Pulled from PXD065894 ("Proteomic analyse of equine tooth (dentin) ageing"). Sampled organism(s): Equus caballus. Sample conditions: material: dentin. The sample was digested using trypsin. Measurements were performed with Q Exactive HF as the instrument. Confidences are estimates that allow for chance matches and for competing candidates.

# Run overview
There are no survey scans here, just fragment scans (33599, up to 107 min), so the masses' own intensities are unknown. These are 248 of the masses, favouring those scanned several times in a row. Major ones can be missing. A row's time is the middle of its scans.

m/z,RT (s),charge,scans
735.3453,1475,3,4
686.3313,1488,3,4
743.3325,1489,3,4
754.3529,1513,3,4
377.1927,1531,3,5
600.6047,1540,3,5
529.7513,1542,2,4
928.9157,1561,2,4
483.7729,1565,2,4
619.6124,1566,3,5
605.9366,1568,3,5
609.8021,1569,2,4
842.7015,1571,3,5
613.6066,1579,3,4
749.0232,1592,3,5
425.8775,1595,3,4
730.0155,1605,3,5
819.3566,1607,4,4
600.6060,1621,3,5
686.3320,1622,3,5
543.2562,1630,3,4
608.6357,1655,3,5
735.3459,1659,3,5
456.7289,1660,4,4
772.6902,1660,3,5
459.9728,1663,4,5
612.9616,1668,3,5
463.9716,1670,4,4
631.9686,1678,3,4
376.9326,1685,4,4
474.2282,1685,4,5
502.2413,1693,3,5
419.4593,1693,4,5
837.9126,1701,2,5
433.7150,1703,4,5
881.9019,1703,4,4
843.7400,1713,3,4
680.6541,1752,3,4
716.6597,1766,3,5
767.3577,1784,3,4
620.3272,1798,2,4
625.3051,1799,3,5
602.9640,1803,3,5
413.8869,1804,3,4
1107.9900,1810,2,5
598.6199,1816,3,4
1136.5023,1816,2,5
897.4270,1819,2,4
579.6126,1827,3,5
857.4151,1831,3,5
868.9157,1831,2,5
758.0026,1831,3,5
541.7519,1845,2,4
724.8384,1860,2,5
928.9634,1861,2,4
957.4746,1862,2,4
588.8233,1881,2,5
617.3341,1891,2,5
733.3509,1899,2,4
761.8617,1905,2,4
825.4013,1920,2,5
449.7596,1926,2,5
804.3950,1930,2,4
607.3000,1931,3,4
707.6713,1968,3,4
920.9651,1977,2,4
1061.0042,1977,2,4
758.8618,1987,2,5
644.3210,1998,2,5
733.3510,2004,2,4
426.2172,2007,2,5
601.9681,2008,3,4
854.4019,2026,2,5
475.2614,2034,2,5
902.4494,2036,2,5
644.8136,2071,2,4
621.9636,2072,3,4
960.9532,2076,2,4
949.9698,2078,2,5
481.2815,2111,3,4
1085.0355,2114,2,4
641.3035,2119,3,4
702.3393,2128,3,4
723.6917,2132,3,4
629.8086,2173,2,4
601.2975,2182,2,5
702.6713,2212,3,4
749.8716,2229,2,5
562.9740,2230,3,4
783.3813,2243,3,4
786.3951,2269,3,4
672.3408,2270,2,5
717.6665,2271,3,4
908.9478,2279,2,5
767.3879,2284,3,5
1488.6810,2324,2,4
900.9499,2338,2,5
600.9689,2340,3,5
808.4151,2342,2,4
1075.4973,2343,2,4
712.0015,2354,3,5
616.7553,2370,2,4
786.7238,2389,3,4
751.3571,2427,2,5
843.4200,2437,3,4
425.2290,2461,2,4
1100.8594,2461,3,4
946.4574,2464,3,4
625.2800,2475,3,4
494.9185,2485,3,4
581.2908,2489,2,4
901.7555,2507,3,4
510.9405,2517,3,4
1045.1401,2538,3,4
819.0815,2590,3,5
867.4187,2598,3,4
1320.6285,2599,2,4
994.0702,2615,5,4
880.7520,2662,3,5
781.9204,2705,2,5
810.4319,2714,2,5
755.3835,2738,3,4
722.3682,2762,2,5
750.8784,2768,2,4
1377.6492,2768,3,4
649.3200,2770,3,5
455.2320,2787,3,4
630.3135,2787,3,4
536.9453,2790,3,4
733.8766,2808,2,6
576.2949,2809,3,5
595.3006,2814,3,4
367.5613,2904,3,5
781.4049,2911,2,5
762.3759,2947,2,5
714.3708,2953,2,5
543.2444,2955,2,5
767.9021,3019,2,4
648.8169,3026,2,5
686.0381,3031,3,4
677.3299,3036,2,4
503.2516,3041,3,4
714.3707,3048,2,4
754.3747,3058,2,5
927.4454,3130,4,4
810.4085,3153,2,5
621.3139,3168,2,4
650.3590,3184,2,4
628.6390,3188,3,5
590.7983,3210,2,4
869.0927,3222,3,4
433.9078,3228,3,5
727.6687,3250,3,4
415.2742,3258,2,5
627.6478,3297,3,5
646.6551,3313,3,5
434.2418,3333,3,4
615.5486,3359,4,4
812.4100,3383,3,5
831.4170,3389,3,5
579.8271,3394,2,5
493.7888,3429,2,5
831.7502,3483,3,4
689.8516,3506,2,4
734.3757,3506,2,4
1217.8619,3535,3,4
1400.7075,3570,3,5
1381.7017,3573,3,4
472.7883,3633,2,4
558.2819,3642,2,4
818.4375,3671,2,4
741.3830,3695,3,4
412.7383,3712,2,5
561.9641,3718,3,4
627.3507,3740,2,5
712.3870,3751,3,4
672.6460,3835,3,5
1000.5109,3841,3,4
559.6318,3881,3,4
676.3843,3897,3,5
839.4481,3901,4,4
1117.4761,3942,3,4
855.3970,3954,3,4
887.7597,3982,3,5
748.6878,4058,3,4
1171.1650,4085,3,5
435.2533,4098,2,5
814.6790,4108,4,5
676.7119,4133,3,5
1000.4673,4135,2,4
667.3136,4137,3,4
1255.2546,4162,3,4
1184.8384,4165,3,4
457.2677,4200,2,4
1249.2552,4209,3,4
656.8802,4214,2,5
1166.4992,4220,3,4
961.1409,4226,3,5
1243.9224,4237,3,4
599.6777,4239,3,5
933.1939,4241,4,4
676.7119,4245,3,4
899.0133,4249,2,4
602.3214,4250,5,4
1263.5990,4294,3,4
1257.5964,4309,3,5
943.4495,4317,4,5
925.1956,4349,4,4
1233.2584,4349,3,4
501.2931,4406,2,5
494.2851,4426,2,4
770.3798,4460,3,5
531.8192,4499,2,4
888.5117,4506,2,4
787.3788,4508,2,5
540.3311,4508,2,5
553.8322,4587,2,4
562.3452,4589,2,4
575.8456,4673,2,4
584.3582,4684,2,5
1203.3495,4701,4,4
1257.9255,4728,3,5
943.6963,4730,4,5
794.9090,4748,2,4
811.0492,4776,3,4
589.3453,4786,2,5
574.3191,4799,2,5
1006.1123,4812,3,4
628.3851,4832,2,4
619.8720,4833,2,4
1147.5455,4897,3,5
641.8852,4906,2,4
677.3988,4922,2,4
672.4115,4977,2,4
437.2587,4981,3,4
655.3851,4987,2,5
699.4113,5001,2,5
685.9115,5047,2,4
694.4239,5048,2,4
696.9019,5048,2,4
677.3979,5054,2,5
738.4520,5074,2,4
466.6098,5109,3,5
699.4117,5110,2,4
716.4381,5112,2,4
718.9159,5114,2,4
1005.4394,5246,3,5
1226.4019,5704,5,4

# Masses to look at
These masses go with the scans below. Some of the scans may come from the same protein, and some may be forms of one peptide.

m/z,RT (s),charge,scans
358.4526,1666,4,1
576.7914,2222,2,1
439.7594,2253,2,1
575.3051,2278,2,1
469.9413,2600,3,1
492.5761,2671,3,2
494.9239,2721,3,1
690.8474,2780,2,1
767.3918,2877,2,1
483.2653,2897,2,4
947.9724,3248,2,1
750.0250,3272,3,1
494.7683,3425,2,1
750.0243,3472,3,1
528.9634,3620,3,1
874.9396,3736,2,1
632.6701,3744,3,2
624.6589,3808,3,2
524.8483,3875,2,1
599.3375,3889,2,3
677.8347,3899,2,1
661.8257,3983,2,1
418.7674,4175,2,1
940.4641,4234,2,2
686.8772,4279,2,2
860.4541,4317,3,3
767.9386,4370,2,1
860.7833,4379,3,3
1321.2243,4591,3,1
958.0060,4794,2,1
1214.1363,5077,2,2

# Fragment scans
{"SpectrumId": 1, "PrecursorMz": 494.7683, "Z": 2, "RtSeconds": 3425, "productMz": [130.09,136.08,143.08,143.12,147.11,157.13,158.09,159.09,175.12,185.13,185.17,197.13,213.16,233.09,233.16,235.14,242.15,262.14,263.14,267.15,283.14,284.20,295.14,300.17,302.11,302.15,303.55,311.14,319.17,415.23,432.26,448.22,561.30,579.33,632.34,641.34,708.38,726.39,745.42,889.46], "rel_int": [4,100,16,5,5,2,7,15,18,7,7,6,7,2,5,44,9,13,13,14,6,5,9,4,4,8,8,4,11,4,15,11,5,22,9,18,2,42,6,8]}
Peptide: VYFFIGSR
Assignment confidence: 99%
Source protein: Olfactomedin like 1 (OLFML1, F6QLR9)
Annotated peaks: imm(Y) = 136.08, y1-NH3 = 158.09, y1 = 175.12, a2 = 235.14, b2 = 263.14, int(FF-CO) = 267.15, int(YF-CO) = 283.14, int(FF) = 295.14, y3-NH3 = 302.15, int(YF) = 311.14, y3 = 319.17, y4-NH3 = 415.23, y4 = 432.26, y5 = 579.33, y6-H2O = 708.38, y6 = 726.39, y7 = 889.46
Likely co-fragmented peptide: AAVLALWDK/2 at m/z 493.79, with b2 = 143.08, y1 = 147.11, b3 = 242.15, y2 = 262.14, y3 = 448.22, y4 = 561.30, y5 = 632.34, y6 = 745.42

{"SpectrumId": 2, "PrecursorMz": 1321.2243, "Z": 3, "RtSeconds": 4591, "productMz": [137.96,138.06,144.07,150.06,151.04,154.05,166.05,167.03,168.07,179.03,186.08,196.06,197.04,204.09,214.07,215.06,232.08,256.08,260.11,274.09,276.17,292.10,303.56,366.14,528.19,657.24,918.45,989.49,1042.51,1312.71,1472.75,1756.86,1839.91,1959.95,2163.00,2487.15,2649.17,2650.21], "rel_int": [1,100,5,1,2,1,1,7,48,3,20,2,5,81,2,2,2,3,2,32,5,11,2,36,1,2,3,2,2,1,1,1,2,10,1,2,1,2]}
Peptide: VC(+57.02)LDC(+57.02)PLLAPLN(+2204.77)DTR
Assignment confidence: 90%
Source protein: Alpha-2-HS-glycoprotein (AHSG, A0A5F5Q0V8)
Annotated peaks: HexNAc fragment = 138.06, HexNAc fragment = 144.07, HexNAc-2H2O = 168.07, HexNAc-H2O = 186.08, HexNAc = 204.09, b2 = 260.11, NeuAc-H2O = 274.09, y2 = 276.17, NeuAc = 292.10, HexHexNAc = 366.14, Hex2HexNAc = 528.19, HexHexNAcNeuAc = 657.24, b9 = 1042.51, Y0 = 1756.86, Y1 = 1959.95, Y2 = 2163.00, Y4 = 2487.15, Y5 = 2649.17

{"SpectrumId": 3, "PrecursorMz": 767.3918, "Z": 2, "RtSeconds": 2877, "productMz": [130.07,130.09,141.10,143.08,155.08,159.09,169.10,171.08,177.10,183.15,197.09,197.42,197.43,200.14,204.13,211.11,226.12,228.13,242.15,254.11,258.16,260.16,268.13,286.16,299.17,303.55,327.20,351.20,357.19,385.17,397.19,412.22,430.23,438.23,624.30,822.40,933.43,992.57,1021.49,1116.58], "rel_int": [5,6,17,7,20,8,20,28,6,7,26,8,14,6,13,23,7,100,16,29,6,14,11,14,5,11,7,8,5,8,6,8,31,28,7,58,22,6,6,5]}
Peptide: unknown

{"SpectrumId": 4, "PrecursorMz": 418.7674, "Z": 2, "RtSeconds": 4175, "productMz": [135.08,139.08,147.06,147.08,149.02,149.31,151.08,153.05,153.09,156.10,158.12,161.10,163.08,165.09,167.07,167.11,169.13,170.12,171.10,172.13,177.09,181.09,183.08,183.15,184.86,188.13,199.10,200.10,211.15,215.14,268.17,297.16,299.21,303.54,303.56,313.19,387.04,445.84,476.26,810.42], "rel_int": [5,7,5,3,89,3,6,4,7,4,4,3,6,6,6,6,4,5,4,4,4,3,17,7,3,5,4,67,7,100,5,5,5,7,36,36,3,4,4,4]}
Peptide: none found

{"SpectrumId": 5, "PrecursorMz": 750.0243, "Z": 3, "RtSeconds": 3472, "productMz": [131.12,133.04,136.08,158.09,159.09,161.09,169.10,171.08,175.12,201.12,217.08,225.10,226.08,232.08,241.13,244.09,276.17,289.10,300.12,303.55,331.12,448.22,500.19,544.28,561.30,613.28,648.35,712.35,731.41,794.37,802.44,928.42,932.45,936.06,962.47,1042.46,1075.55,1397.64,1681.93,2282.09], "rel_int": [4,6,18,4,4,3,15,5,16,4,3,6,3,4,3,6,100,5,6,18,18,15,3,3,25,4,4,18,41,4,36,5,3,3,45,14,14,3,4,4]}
Peptide: TM(+15.99)HNLVSENMLC(+57.02)AGILGDTR
Assignment confidence: 98%
Source protein: Vitamin K-dependent protein C (PROC, A0A5F5PZL5)
Annotated peaks: imm(C(cam)) = 133.04, y1-NH3 = 158.09, y1 = 175.12, int(SE) = 217.08, int(EN-H2O) = 226.08, int(C(+57.02)A) = 232.08, int(EN) = 244.09, y2 = 276.17, int(C(+57.02)AG) = 289.10, int(SEN) = 331.12, y4 = 448.22, b4 = 500.19, y5-NH3 = 544.28, y5 = 561.30, b5 = 613.28, b6-CH4SO = 648.35, b6 = 712.35, y7 = 731.41, y8 = 802.44, b8 = 928.42, y9 = 962.47, b9 = 1042.46, y10 = 1075.55

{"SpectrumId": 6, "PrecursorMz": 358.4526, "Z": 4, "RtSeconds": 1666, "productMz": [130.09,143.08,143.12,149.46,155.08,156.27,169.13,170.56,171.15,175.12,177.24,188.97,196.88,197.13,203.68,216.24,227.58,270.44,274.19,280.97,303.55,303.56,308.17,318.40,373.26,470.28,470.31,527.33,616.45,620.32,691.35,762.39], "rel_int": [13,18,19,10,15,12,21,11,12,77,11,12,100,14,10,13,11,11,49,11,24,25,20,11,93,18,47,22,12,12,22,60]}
Peptide: VAHPNTAAAAGPVVR
Assignment confidence: 99%
Source protein: Alpha-2-HS-glycoprotein (AHSG, A0A5F5Q0V8)
Annotated peaks: int(AA) = 143.08, a2 = 143.12, int(GP) = 155.08, int(PV-CO) = 169.13, y1 = 175.12, int(PV) = 197.13, y2 = 274.19, b3 = 308.17, y3 = 373.26, y4 = 470.31, y5 = 527.33, b6 = 620.32, b7 = 691.35, b8 = 762.39

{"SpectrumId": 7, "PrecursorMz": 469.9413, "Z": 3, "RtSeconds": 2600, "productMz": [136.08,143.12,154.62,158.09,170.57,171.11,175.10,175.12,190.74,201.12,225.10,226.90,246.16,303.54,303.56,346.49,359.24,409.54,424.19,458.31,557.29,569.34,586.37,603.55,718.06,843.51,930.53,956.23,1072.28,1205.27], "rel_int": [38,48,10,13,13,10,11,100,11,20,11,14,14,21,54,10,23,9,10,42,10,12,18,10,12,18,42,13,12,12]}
Peptide: VAGLHSGSLQVLAR
Assignment confidence: 99%
Source protein: Nephronectin (NPNT, F6VPV6)
Annotated peaks: a2 = 143.12, y1-NH3 = 158.09, b2 = 171.11, y1 = 175.12, int(SL) = 201.12, int(HS) = 225.10, y2 = 246.16, y3 = 359.24, y4 = 458.31, y5-NH3 = 569.34, y5 = 586.37, y8 = 843.51, y9 = 930.53

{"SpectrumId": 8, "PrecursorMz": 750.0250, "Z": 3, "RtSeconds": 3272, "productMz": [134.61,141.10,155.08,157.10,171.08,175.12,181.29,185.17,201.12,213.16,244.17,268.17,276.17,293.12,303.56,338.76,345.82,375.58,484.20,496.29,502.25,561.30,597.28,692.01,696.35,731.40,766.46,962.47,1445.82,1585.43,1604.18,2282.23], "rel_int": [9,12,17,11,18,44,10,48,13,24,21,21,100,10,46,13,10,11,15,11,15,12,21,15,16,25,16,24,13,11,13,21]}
Same precursor as scan 5, but 3 min earlier. A modification may sit on another residue here, which would move the fragments between the two sites. Recurring here: scan 5's y1, y2, y5, y7 and y9.
Peptide: TMHNLVSENM(+15.99)LC(+57.02)AGILGDTR
Assignment confidence: 90%
Source protein: Vitamin K-dependent protein C (PROC, A0A5F5PZL5)
Annotated peaks: y1 = 175.12, y2 = 276.17, b4 = 484.20, y5 = 561.30, b5 = 597.28, b6 = 696.35, y7 = 731.40, y9 = 962.47

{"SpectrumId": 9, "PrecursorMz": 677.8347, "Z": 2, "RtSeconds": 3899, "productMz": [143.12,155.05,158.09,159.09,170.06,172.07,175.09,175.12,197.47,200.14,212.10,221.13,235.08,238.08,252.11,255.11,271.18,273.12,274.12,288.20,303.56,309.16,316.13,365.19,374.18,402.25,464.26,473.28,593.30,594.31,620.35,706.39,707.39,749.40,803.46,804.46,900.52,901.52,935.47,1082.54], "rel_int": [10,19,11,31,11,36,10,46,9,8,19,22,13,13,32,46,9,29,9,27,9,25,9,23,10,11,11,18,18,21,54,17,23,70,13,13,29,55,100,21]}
Peptide: GNTFWEFANIR
Assignment confidence: 99%
Source protein: Olfactomedin like 1 (OLFML1, F6QLR9)
Annotated peaks: b2-NH3 = 155.05, y1-NH3 = 158.09, imm(W) = 159.09, b2 = 172.07, y1 = 175.12, b3-H2O = 255.11, y2-NH3 = 271.18, b3 = 273.12, y2 = 288.20, int(WE) = 316.13, y3 = 402.25, y4 = 473.28, y5 = 620.35, y6 = 749.40, y7 = 935.47, y8 = 1082.54
Likely co-fragmented peptide: NHLVEIPPNLPSSLVELR/3 at m/z 676.38, with b2 = 252.11, b3 = 365.19, b4 = 464.26, b5 = 593.30, b6 = 706.39, y7 = 803.46, y8 = 900.52

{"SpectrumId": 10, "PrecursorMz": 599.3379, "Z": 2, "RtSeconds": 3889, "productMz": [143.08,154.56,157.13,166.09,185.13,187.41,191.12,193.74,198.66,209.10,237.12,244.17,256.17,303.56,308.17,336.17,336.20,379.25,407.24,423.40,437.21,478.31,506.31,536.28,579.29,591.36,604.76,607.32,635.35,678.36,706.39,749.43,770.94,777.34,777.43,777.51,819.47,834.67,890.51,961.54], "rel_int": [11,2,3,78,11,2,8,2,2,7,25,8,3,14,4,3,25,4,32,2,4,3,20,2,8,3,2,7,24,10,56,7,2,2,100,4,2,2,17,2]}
Peptide: VVHAVEAALAAF
Assignment confidence: 99%
Source protein: Alpha-2-HS-glycoprotein (AHSG, A0A5F5Q0V8)
Annotated peaks: int(AA) = 143.08, int(AL-CO) = 157.13, y1 = 166.09, int(AL) = 185.13, int(HA) = 209.10, y2 = 237.12, int(AAL) = 256.17, int(VHA) = 308.17, b3 = 336.20, a4 = 379.25, b4 = 407.24, int(HAVE) = 437.21, a5 = 478.31, b5 = 506.31, b6 = 635.35, b7 = 706.39, a8 = 749.43, b8 = 777.43, b9 = 890.51, b10 = 961.54

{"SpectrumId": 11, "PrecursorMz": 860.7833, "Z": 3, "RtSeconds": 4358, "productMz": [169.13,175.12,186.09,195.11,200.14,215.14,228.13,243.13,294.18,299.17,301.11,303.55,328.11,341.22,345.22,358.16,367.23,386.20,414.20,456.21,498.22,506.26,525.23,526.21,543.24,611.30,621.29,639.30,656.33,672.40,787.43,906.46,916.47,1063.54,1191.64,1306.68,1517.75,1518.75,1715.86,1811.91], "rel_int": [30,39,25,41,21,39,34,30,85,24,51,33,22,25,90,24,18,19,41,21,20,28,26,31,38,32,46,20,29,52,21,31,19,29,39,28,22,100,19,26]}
Peptide: IEDANLIPPVPDDKFQ(+0.98)DLVDAVR
Assignment confidence: 99%
Source protein: Thrombospondin-1 (THBS1, F6YR34)
Annotated peaks: y1 = 175.12, int(AN) = 186.09, int(PP) = 195.11, int(NL-CO) = 200.14, a2 = 215.14, int(NL) = 228.13, b2 = 243.13, int(PPV) = 294.18, int(ANL) = 299.17, int(DAN) = 301.11, int(PDD) = 328.11, int(NLI) = 341.22, y3 = 345.22, b3 = 358.16, int(DANL) = 414.20, int(PDDK) = 456.21, int(PPVPD) = 506.26, b5-H2O = 525.23, b5-NH3 = 526.21, b5 = 543.24, int(PPVPDD) = 621.29, b6-NH3 = 639.30, b6 = 656.33, y6 = 672.40, y7 = 787.43, y16++ = 906.46, y8 = 916.47, y9 = 1063.54, y10 = 1191.64, y13 = 1518.75, y16 = 1811.91

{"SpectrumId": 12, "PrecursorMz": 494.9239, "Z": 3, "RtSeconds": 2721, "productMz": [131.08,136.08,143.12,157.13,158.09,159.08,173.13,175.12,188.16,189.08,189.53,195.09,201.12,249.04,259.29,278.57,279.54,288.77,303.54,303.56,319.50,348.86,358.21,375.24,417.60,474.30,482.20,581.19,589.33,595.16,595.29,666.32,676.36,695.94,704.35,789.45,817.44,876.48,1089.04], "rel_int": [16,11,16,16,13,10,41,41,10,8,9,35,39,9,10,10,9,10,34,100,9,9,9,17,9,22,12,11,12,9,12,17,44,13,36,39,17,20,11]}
Peptide: GHTGEIALDDVSLR
Assignment confidence: 99%
Source protein: Nephronectin (NPNT, F6VPV6)
Annotated peaks: y1-NH3 = 158.09, y1 = 175.12, b2 = 195.09, y3-NH3 = 358.21, y3 = 375.24, y4 = 474.30, b5 = 482.20, y5 = 589.33, b6 = 595.29, b7 = 666.32, y6 = 704.35, y7 = 817.44

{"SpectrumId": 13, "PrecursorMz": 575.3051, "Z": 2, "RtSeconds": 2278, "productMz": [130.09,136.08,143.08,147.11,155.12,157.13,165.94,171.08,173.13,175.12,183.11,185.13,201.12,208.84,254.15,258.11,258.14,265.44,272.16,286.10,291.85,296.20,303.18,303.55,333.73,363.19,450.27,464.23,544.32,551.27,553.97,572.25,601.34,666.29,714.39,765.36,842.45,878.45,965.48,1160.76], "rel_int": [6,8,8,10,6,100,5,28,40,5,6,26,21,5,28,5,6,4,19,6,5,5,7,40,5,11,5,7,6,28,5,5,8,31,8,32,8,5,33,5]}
Peptide: ALSLVDSTSEK
Assignment confidence: 99%
Source protein: Vitamin K-dependent protein S (PROS1, A0A3Q2HAN3)
Annotated peaks: y1-NH3 = 130.09, y1 = 147.11, a2 = 157.13, int(LS-CO) = 173.13, int(LS-H2O) = 183.11, b2 = 185.13, int(LS) = 201.12, b3-H2O = 254.15, y2-H2O = 258.14, b3 = 272.16, y3 = 363.19, y4 = 464.23, y5 = 551.27, y6 = 666.29, y7 = 765.36, y8 = 878.45, y9 = 965.48

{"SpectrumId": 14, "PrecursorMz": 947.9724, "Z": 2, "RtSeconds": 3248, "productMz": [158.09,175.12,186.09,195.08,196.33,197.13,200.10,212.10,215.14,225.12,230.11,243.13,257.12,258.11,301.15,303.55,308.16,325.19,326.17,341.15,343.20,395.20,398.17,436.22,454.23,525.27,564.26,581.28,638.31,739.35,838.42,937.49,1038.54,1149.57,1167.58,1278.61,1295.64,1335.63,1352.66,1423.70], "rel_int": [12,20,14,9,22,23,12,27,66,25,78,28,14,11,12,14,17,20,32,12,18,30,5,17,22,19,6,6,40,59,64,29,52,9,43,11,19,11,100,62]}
Peptide: ELTQAGQETVVTGWGYR
Assignment confidence: 99%
Source protein: Vitamin K-dependent protein C (PROC, A0A5F5PZL5)
Annotated peaks: y1-NH3 = 158.09, y1 = 175.12, int(GQ) = 186.09, int(QA) = 200.10, int(TQ-H2O) = 212.10, a2 = 215.14, b2-H2O = 225.12, int(TQ) = 230.11, b2 = 243.13, int(QAG) = 257.12, int(QE) = 258.11, int(TQA) = 301.15, int(LTQ-H2O) = 325.19, b3-H2O = 326.17, int(LTQ) = 343.20, y3 = 395.20, b4-H2O = 454.23, b5-H2O = 525.27, y4-NH3 = 564.26, y4 = 581.28, y5 = 638.31, y6 = 739.35, y7 = 838.42, y8 = 937.49, y9 = 1038.54, y10-H2O = 1149.57, y10 = 1167.58, y11-NH3 = 1278.61, y11 = 1295.64, y12-NH3 = 1335.63, y12 = 1352.66, y13 = 1423.70

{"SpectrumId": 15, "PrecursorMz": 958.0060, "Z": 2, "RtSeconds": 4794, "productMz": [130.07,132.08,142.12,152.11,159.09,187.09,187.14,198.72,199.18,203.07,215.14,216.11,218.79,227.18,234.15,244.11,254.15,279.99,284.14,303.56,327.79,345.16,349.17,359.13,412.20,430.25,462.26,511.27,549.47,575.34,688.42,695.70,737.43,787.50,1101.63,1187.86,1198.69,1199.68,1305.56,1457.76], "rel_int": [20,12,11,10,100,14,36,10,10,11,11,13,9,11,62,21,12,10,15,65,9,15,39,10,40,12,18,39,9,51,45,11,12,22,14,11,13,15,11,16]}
Peptide: LTGWGDSPWQVILLDSK
Assignment confidence: 99%
Source protein: Vitamin K-dependent protein C (PROC, A0A5F5PZL5)
Annotated peaks: imm(W) = 159.09, a2 = 187.14, int(IL-CO) = 199.18, int(DS) = 203.07, b2 = 215.14, int(GW-CO) = 216.11, int(IL) = 227.18, y2 = 234.15, int(GW) = 244.11, b3-H2O = 254.15, int(PW) = 284.14, int(TGW) = 345.16, y3 = 349.17, int(WGD) = 359.13, int(PWQ) = 412.20, y4 = 462.26, int(PWQV) = 511.27, y5 = 575.34, y6 = 688.42, int(PWQVIL) = 737.43, y7 = 787.50, y9 = 1101.63, y10 = 1198.69, y13 = 1457.76

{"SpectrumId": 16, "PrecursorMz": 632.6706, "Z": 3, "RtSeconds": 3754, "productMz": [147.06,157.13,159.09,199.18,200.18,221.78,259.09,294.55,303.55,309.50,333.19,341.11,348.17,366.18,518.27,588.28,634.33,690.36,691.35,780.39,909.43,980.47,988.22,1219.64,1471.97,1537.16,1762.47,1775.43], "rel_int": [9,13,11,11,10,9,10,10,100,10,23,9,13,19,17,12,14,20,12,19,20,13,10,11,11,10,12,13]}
Peptide: Q(+0.98)HVVSVEEALLATGQWK
Assignment confidence: 90%
Source protein: Thrombospondin-1 (THBS1, F6YR34)
Annotated peaks: imm(W) = 159.09, y2 = 333.19, b3-H2O = 348.17, b3 = 366.18, y4 = 518.27, y6 = 690.36, b7 = 780.39, b8 = 909.43, b9 = 980.47

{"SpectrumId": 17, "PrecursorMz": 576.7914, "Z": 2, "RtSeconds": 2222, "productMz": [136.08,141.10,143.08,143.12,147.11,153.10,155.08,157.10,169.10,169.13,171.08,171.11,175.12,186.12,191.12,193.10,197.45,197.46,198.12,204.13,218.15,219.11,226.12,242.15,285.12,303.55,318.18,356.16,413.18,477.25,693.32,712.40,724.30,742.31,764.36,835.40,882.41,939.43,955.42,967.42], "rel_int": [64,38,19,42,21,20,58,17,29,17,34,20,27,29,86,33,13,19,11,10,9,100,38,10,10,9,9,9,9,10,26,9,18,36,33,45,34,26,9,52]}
Peptide: FAVAATDC(+57.02)VAK
Assignment confidence: 99%
Source protein: Alpha-2-HS-glycoprotein (AHSG, A0A5F5Q0V8)
Annotated peaks: y1 = 147.11, a2 = 191.12, y2 = 218.15, b2 = 219.11, int(AVA) = 242.15, b3 = 318.18, y4 = 477.25, y6 = 693.32, y7 = 764.36, y8 = 835.40

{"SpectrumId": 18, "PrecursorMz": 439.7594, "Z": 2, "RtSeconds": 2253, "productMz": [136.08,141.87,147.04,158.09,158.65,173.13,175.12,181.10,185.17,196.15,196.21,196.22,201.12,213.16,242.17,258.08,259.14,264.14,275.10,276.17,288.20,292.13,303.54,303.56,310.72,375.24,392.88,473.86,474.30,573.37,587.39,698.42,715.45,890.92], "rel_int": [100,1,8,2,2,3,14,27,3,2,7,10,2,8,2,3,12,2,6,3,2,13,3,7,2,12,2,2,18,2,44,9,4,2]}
Peptide: YQLVVTR
Assignment confidence: 99%
Source protein: Amine oxidase (AOC2, A0A9L0TLM3)
Annotated peaks: imm(Y) = 136.08, y1-NH3 = 158.09, int(VT-CO) = 173.13, y1 = 175.12, int(LV-CO) = 185.17, int(VT) = 201.12, int(LV) = 213.16, y2-NH3 = 259.14, a2 = 264.14, b2-NH3 = 275.10, y2 = 276.17, b2 = 292.13, y3 = 375.24, y4 = 474.30, y5 = 587.39, y6-NH3 = 698.42, y6 = 715.45

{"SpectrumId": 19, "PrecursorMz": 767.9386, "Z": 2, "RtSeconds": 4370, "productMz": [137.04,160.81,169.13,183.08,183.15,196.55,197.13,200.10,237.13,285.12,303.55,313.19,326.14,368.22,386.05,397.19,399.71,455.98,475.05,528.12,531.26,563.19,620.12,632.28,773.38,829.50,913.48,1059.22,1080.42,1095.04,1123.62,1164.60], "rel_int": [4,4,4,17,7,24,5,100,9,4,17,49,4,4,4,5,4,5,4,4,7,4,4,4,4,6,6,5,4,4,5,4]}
Peptide: AQLVPLPVSVHVEF
Assignment confidence: 85%
Next best: another sequence or form 15%
Source protein: Alpha-2-HS-glycoprotein (AHSG, A0A5F5Q0V8)
Annotated peaks: int(VP-CO) = 169.13, b2-NH3 = 183.08, int(VP) = 197.13, b2 = 200.10, int(VH) = 237.13, b3 = 313.19, y7-H2O++ = 399.71, y4 = 531.26, y8 = 913.48, y10 = 1123.62

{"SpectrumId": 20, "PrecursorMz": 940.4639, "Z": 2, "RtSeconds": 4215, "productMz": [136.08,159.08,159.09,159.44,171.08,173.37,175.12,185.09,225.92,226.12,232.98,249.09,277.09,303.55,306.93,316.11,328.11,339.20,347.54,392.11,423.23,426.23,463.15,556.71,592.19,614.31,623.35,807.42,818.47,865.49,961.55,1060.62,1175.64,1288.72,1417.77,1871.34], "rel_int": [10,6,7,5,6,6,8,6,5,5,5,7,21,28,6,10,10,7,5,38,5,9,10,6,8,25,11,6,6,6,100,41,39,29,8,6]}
Peptide: M(+15.99)EN(+0.98)AELDVPIQSIFTR
Assignment confidence: 99%
Source protein: Thrombospondin-1 (THBS1, F6YR34)
Annotated peaks: y1 = 175.12, a2 = 249.09, b2 = 277.09, int(EN(+0.98)A) = 316.11, b3-CH4SO = 328.11, int(PIQ) = 339.20, b3 = 392.11, y3 = 423.23, int(PIQS) = 426.23, b4 = 463.15, b5 = 592.19, y5 = 623.35, y8 = 961.55, y9 = 1060.62, y10 = 1175.64, y11 = 1288.72, y12 = 1417.77

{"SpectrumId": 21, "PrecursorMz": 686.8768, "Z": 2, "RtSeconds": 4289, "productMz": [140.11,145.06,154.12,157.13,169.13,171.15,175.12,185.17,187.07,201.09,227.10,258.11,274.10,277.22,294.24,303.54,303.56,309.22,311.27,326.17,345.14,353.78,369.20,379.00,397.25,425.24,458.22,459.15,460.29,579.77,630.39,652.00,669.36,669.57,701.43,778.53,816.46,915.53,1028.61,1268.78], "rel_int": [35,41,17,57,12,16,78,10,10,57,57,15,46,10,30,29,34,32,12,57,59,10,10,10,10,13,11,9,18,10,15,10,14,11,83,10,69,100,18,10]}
Peptide: SGEAIVDAALSALR
Assignment confidence: 99%
Source protein: Protein disulfide-isomerase A6 (PDIA6, A0A5F5PFG7)
Annotated peaks: b2 = 145.06, y1 = 175.12, int(GE) = 187.07, int(EA) = 201.09, int(GEA) = 258.11, b3 = 274.10, b4 = 345.14, b5 = 458.22, y6 = 630.39, y7 = 701.43, y8 = 816.46, y9 = 915.53, y10 = 1028.61

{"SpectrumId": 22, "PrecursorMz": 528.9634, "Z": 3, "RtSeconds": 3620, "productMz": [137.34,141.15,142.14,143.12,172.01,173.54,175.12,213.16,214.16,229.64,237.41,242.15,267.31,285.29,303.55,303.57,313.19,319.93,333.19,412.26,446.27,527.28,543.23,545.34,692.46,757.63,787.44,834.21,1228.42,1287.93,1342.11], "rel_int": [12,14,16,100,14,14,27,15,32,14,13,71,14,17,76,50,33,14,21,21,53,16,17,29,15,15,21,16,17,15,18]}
Peptide: (+57.02)-LAAVDATVNQVLASR
Assignment confidence: 75%
Next best: another sequence or form 25%
Source protein: Protein disulfide-isomerase A6 (PDIA6, A0A5F5PFG7), if the peptide is right
Annotated peaks: a1 = 143.12, y1 = 175.12, int(VL) = 213.16, a2 = 214.16, b2 = 242.15, b3 = 313.19, y3 = 333.19, b4 = 412.26, y4 = 446.27, b5 = 527.28, y5 = 545.34, y7 = 787.44

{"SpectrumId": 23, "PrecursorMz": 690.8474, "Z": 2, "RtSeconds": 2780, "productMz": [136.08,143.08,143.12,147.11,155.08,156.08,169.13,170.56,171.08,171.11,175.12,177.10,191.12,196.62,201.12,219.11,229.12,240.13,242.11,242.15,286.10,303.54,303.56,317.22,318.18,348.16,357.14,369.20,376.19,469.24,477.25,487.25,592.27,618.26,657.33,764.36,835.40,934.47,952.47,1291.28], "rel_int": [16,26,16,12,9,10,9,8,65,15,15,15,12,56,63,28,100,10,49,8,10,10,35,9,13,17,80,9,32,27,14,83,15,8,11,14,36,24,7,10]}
Compared with scan 17, this peptide measures about 228.11 Da heavier. Shared peaks include that scan's y1, y4, y7 and y8.
Peptide: VEFAVAATDC(+57.02)VAK
Assignment confidence: 99%
Source protein: Alpha-2-HS-glycoprotein (AHSG, A0A5F5Q0V8)
Annotated peaks: y1 = 147.11, a2 = 201.12, b2 = 229.12, int(AVA) = 242.15, y3 = 317.22, int(FAV) = 318.18, int(EFA) = 348.16, b3 = 376.19, y4 = 477.25, y5 = 592.27, y7 = 764.36, y8 = 835.40, y9 = 934.47

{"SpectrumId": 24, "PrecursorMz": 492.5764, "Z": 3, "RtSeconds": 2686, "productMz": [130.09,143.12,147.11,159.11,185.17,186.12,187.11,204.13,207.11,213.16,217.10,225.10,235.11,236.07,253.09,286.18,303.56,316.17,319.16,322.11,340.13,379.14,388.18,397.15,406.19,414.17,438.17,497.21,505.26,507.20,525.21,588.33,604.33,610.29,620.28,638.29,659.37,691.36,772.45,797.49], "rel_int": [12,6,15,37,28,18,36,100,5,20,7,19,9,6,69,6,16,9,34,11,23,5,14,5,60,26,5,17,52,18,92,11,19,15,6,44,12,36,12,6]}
Peptide: DHSGQIFSVVSN(+0.98)GK
Assignment confidence: 99%
Source protein: Thrombospondin-1 (THBS1, F6YR34)
Annotated peaks: y1-NH3 = 130.09, y1 = 147.11, y2-H2O = 186.12, y2-NH3 = 187.11, y2 = 204.13, int(FS-CO) = 207.11, int(FS-H2O) = 217.10, a2 = 225.10, int(FS) = 235.11, b2 = 253.09, int(SVV) = 286.18, y3 = 319.16, b3-H2O = 322.11, b3 = 340.13, b4-H2O = 379.14, y4-H2O = 388.18, b4 = 397.15, y4 = 406.19, a5 = 497.21, y5 = 505.26, b5-H2O = 507.20, b5 = 525.21, y6 = 604.33, a6 = 610.29, b6-H2O = 620.28, b6 = 638.29, y7 = 691.36

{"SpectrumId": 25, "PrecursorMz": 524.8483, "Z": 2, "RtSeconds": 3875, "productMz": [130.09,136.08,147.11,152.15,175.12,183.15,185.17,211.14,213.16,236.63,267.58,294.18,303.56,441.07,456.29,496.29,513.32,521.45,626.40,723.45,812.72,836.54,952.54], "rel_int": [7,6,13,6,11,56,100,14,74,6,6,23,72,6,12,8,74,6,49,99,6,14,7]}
Peptide: LVLPLGPLAR
Assignment confidence: 99%
Source protein: Nephronectin (NPNT, F6VPV6)
Annotated peaks: y1 = 175.12, int(LP-CO) = 183.15, a2 = 185.17, int(LP) = 211.14, b2 = 213.16, y4 = 456.29, y5-NH3 = 496.29, y5 = 513.32, y6 = 626.40, y7 = 723.45, y8 = 836.54

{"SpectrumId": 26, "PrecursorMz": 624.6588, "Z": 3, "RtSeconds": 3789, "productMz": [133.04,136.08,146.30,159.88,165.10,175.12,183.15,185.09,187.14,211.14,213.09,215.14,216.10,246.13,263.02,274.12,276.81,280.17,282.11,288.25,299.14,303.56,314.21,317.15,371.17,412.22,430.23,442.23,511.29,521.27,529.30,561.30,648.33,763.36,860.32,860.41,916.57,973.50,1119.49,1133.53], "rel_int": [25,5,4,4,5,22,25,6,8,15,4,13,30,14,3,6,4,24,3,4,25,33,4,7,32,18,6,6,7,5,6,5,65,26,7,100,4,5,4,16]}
Peptide: SQTIVPIC(+57.02)LPDSGLSER
Assignment confidence: 99%
Source protein: Vitamin K-dependent protein C (PROC, A0A5F5PZL5)
Annotated peaks: imm(C(cam)) = 133.04, y1 = 175.12, int(PI-CO) = 183.15, int(PD-CO) = 185.09, int(TI-CO) = 187.14, int(PI) = 211.14, int(PD) = 213.09, int(TI) = 215.14, b2 = 216.10, int(IC(+57.02)-CO) = 246.13, int(IC(+57.02)) = 274.12, b3-H2O = 299.14, int(TIV) = 314.21, b3 = 317.15, int(PIC(+57.02)) = 371.17, b4-H2O = 412.22, b4 = 430.23, b5-H2O = 511.29, b5 = 529.30, y5 = 561.30, y6 = 648.33, y7 = 763.36, y8 = 860.41, y9 = 973.50, y10 = 1133.53

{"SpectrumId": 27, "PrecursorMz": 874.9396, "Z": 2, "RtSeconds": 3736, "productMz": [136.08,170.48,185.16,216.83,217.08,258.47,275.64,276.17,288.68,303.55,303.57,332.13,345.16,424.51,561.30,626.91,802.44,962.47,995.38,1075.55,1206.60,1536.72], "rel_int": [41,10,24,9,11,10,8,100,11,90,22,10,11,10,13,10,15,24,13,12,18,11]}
Against scan 5, the neutral mass is about 499.19 Da lighter. The peaks in common include that scan's y2, y5, y8, y9 and y10.
Peptide: LVSENMLC(+57.02)AGILGDTR
Assignment confidence: 90%
Source protein: Vitamin K-dependent protein C (PROC, A0A5F5PZL5)
Annotated peaks: a2 = 185.16, int(SE) = 217.08, y2 = 276.17, int(LC(+57.02)A) = 345.16, y5 = 561.30, y8 = 802.44, y9 = 962.47, y10 = 1075.55, y11 = 1206.60, y14 = 1536.72

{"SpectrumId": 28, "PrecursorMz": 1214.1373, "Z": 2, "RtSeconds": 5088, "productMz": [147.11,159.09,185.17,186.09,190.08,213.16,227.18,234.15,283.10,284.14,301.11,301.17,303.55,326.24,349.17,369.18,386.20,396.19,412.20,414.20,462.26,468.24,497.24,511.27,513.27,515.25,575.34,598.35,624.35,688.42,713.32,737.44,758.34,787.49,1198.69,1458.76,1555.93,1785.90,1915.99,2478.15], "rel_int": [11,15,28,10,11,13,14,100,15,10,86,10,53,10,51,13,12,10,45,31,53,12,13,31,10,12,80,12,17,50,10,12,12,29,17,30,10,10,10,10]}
Relative to scan 15, the neutral mass is about 512.26 Da heavier. Shared peaks include scan 15's y2, y3, y4, y5, y6, y7 and y10.
Peptide: LVN(+0.98)GQLTGWGDSPWQVILLDSK
Assignment confidence: 75%
Next best: LVNGQ(+0.98)LTGWGDSPWQVILLDSK 10%; another sequence or form 15%
Source protein: Vitamin K-dependent protein C (PROC, A0A5F5PZL5)
Annotated peaks, assuming the first: y1 = 147.11, imm(W) = 159.09, a2 = 185.17, int(GQ) = 186.09, b2 = 213.16, int(IL) = 227.18, y2 = 234.15, int(PW) = 284.14, int(N(+0.98)GQ) = 301.11, int(VIL) = 326.24, y3 = 349.17, int(PWQ) = 412.20, int(N(+0.98)GQL) = 414.20, y4 = 462.26, int(PWQV) = 511.27, b5 = 513.27, y5 = 575.34, int(PWQVI) = 624.35, y6 = 688.42, int(PWQVIL) = 737.44, y7 = 787.49, y10 = 1198.69

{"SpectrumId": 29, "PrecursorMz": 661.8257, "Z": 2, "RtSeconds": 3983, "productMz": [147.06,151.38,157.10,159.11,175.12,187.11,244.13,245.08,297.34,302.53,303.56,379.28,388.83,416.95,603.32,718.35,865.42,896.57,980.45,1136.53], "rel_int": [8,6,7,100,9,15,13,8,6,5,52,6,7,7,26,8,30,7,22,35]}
Peptide: SVGVDFDEWIR
Assignment confidence: 99%
Source protein: HHIP like 1 (HHIPL1, F6SQN2)
Annotated peaks: int(VG) = 157.10, a2 = 159.11, y1 = 175.12, b2 = 187.11, b3 = 244.13, int(DE) = 245.08, y4 = 603.32, y5 = 718.35, y6 = 865.42, y7 = 980.45, y9 = 1136.53

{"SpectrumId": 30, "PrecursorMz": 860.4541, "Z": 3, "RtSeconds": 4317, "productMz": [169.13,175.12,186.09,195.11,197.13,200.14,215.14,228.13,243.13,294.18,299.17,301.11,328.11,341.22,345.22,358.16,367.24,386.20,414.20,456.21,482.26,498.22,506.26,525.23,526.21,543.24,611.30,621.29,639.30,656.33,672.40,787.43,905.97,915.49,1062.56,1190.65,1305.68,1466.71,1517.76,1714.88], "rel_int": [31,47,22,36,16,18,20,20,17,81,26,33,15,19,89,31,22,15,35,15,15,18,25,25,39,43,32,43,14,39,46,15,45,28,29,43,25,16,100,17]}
Against scan 11, the neutral mass is about 0.99 Da lighter. Shared peaks include that scan's b2, b3, b5, b6, y1, y3, y6 and y7. Moved by the same mass, divided by the ion's charge: that scan's y8 to 915.49, y9 to 1062.56, y10 to 1190.65, y16++ to 905.97.
Peptide: IEDANLIPPVPDDKFQDLVDAVR
Assignment confidence: 99%
Source protein: Thrombospondin-1 (THBS1, F6YR34)
Annotated peaks: int(PV-CO) = 169.13, y1 = 175.12, int(AN) = 186.09, int(PP) = 195.11, int(PV) = 197.13, int(NL-CO) = 200.14, a2 = 215.14, int(NL) = 228.13, b2 = 243.13, int(PPV) = 294.18, int(ANL) = 299.17, int(DAN) = 301.11, int(PDD) = 328.11, int(NLI) = 341.22, y3 = 345.22, b3 = 358.16, int(DANL) = 414.20, int(PDDK) = 456.21, int(PPVPD) = 506.26, b5-H2O = 525.23, b5-NH3 = 526.21, b5 = 543.24, int(PPVPDD) = 621.29, b6-NH3 = 639.30, b6 = 656.33, y6 = 672.40, y7 = 787.43, y16++ = 905.97, y8 = 915.49, y9 = 1062.56, y10 = 1190.65, y11 = 1305.68

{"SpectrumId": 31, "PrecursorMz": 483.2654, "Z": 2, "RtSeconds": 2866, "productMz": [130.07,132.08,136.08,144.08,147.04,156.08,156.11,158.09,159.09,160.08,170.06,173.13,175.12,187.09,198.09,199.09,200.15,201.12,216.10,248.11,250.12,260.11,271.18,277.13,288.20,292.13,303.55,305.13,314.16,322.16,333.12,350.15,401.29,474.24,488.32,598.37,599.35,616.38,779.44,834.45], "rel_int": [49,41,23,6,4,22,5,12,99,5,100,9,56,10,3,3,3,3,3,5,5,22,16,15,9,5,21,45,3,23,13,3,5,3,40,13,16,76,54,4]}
Peptide: WYQSLIR
Assignment confidence: 99%
Source protein: Amelogenin X-linked (AMELX, A0A5F5PLN8)
Annotated peaks: imm(Y) = 136.08, y1-NH3 = 158.09, imm(W) = 159.09, int(SL-CO) = 173.13, y1 = 175.12, int(QS-H2O) = 198.09, int(SL) = 201.12, int(QS) = 216.10, y2-NH3 = 271.18, y2 = 288.20, int(YQ) = 292.13, a2 = 322.16, b2 = 350.15, y3 = 401.29, y4 = 488.32, y5-H2O = 598.37, y5-NH3 = 599.35, y5 = 616.38, y6 = 779.44

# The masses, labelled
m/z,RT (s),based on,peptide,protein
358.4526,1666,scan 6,VAHPNTAAAAGPVVR,AHSG
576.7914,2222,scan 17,FAVAATDC(+57.02)VAK,AHSG
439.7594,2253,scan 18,YQLVVTR,AOC2
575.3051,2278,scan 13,ALSLVDSTSEK,PROS1
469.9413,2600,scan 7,VAGLHSGSLQVLAR,NPNT
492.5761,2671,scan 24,DHSGQIFSVVSN(+0.98)GK,THBS1
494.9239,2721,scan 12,GHTGEIALDDVSLR,NPNT
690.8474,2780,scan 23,VEFAVAATDC(+57.02)VAK,AHSG
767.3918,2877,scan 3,no label,-
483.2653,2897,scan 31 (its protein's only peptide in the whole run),WYQSLIR,AMELX (rests on one peptide)
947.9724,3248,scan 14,ELTQAGQETVVTGWGYR,PROC
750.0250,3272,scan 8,TMHNLVSENM(+15.99)LC(+57.02)AGILGDTR,PROC
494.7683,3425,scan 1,VYFFIGSR,OLFML1
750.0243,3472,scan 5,TM(+15.99)HNLVSENMLC(+57.02)AGILGDTR,PROC
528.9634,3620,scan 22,(+57.02)-LAAVDATVNQVLASR (uncertain),"PDIA6, if the peptide is right"
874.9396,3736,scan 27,LVSENMLC(+57.02)AGILGDTR,PROC
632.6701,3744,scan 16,Q(+0.98)HVVSVEEALLATGQWK,THBS1
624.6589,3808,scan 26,SQTIVPIC(+57.02)LPDSGLSER,PROC
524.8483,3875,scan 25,LVLPLGPLAR,NPNT
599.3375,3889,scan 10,VVHAVEAALAAF,AHSG
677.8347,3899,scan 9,GNTFWEFANIR,OLFML1
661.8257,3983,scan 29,SVGVDFDEWIR,HHIPL1
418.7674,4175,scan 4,no label,-
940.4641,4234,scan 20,M(+15.99)EN(+0.98)AELDVPIQSIFTR,THBS1
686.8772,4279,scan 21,SGEAIVDAALSALR,PDIA6
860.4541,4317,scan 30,IEDANLIPPVPDDKFQDLVDAVR,THBS1
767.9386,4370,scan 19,AQLVPLPVSVHVEF,AHSG
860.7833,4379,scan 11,IEDANLIPPVPDDKFQ(+0.98)DLVDAVR,THBS1
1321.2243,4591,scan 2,VC(+57.02)LDC(+57.02)PLLAPLN(+2204.77)DTR,AHSG
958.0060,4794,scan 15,LTGWGDSPWQVILLDSK,PROC
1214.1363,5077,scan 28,LVN(+0.98)GQLTGWGDSPWQVILLDSK (site uncertain),PROC

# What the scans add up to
- Scans 1 and 9: 2 peptides of Olfactomedin like 1 (OLFML1, F6QLR9). These scans cover residues 188-206 of its 415 residues.
- Scans 2, 6, 10, 17, 19 and 23: 6 peptides of Alpha-2-HS-glycoprotein (AHSG, A0A5F5Q0V8). These scans cover residues 144-170, 187-210 and 338-352 of its 363 residues.
- Scans 5, 8, 14, 15, 26, 27 and 28: 6 peptides of Vitamin K-dependent protein C (PROC, A0A5F5PZL5). These scans cover residues 436-457, 536-569 and 596-615 of its 681 residues.
- Scans 7, 12 and 25: 3 peptides of Nephronectin (NPNT, F6VPV6). These scans cover residues 516-525, 537-550 and 592-605 of its 618 residues.
- Scans 11, 16, 20, 24 and 30: 4 peptides of Thrombospondin-1 (THBS1, F6YR34). These scans cover residues 47-69, 97-110, 124-140 and 160-175 of its 1156 residues.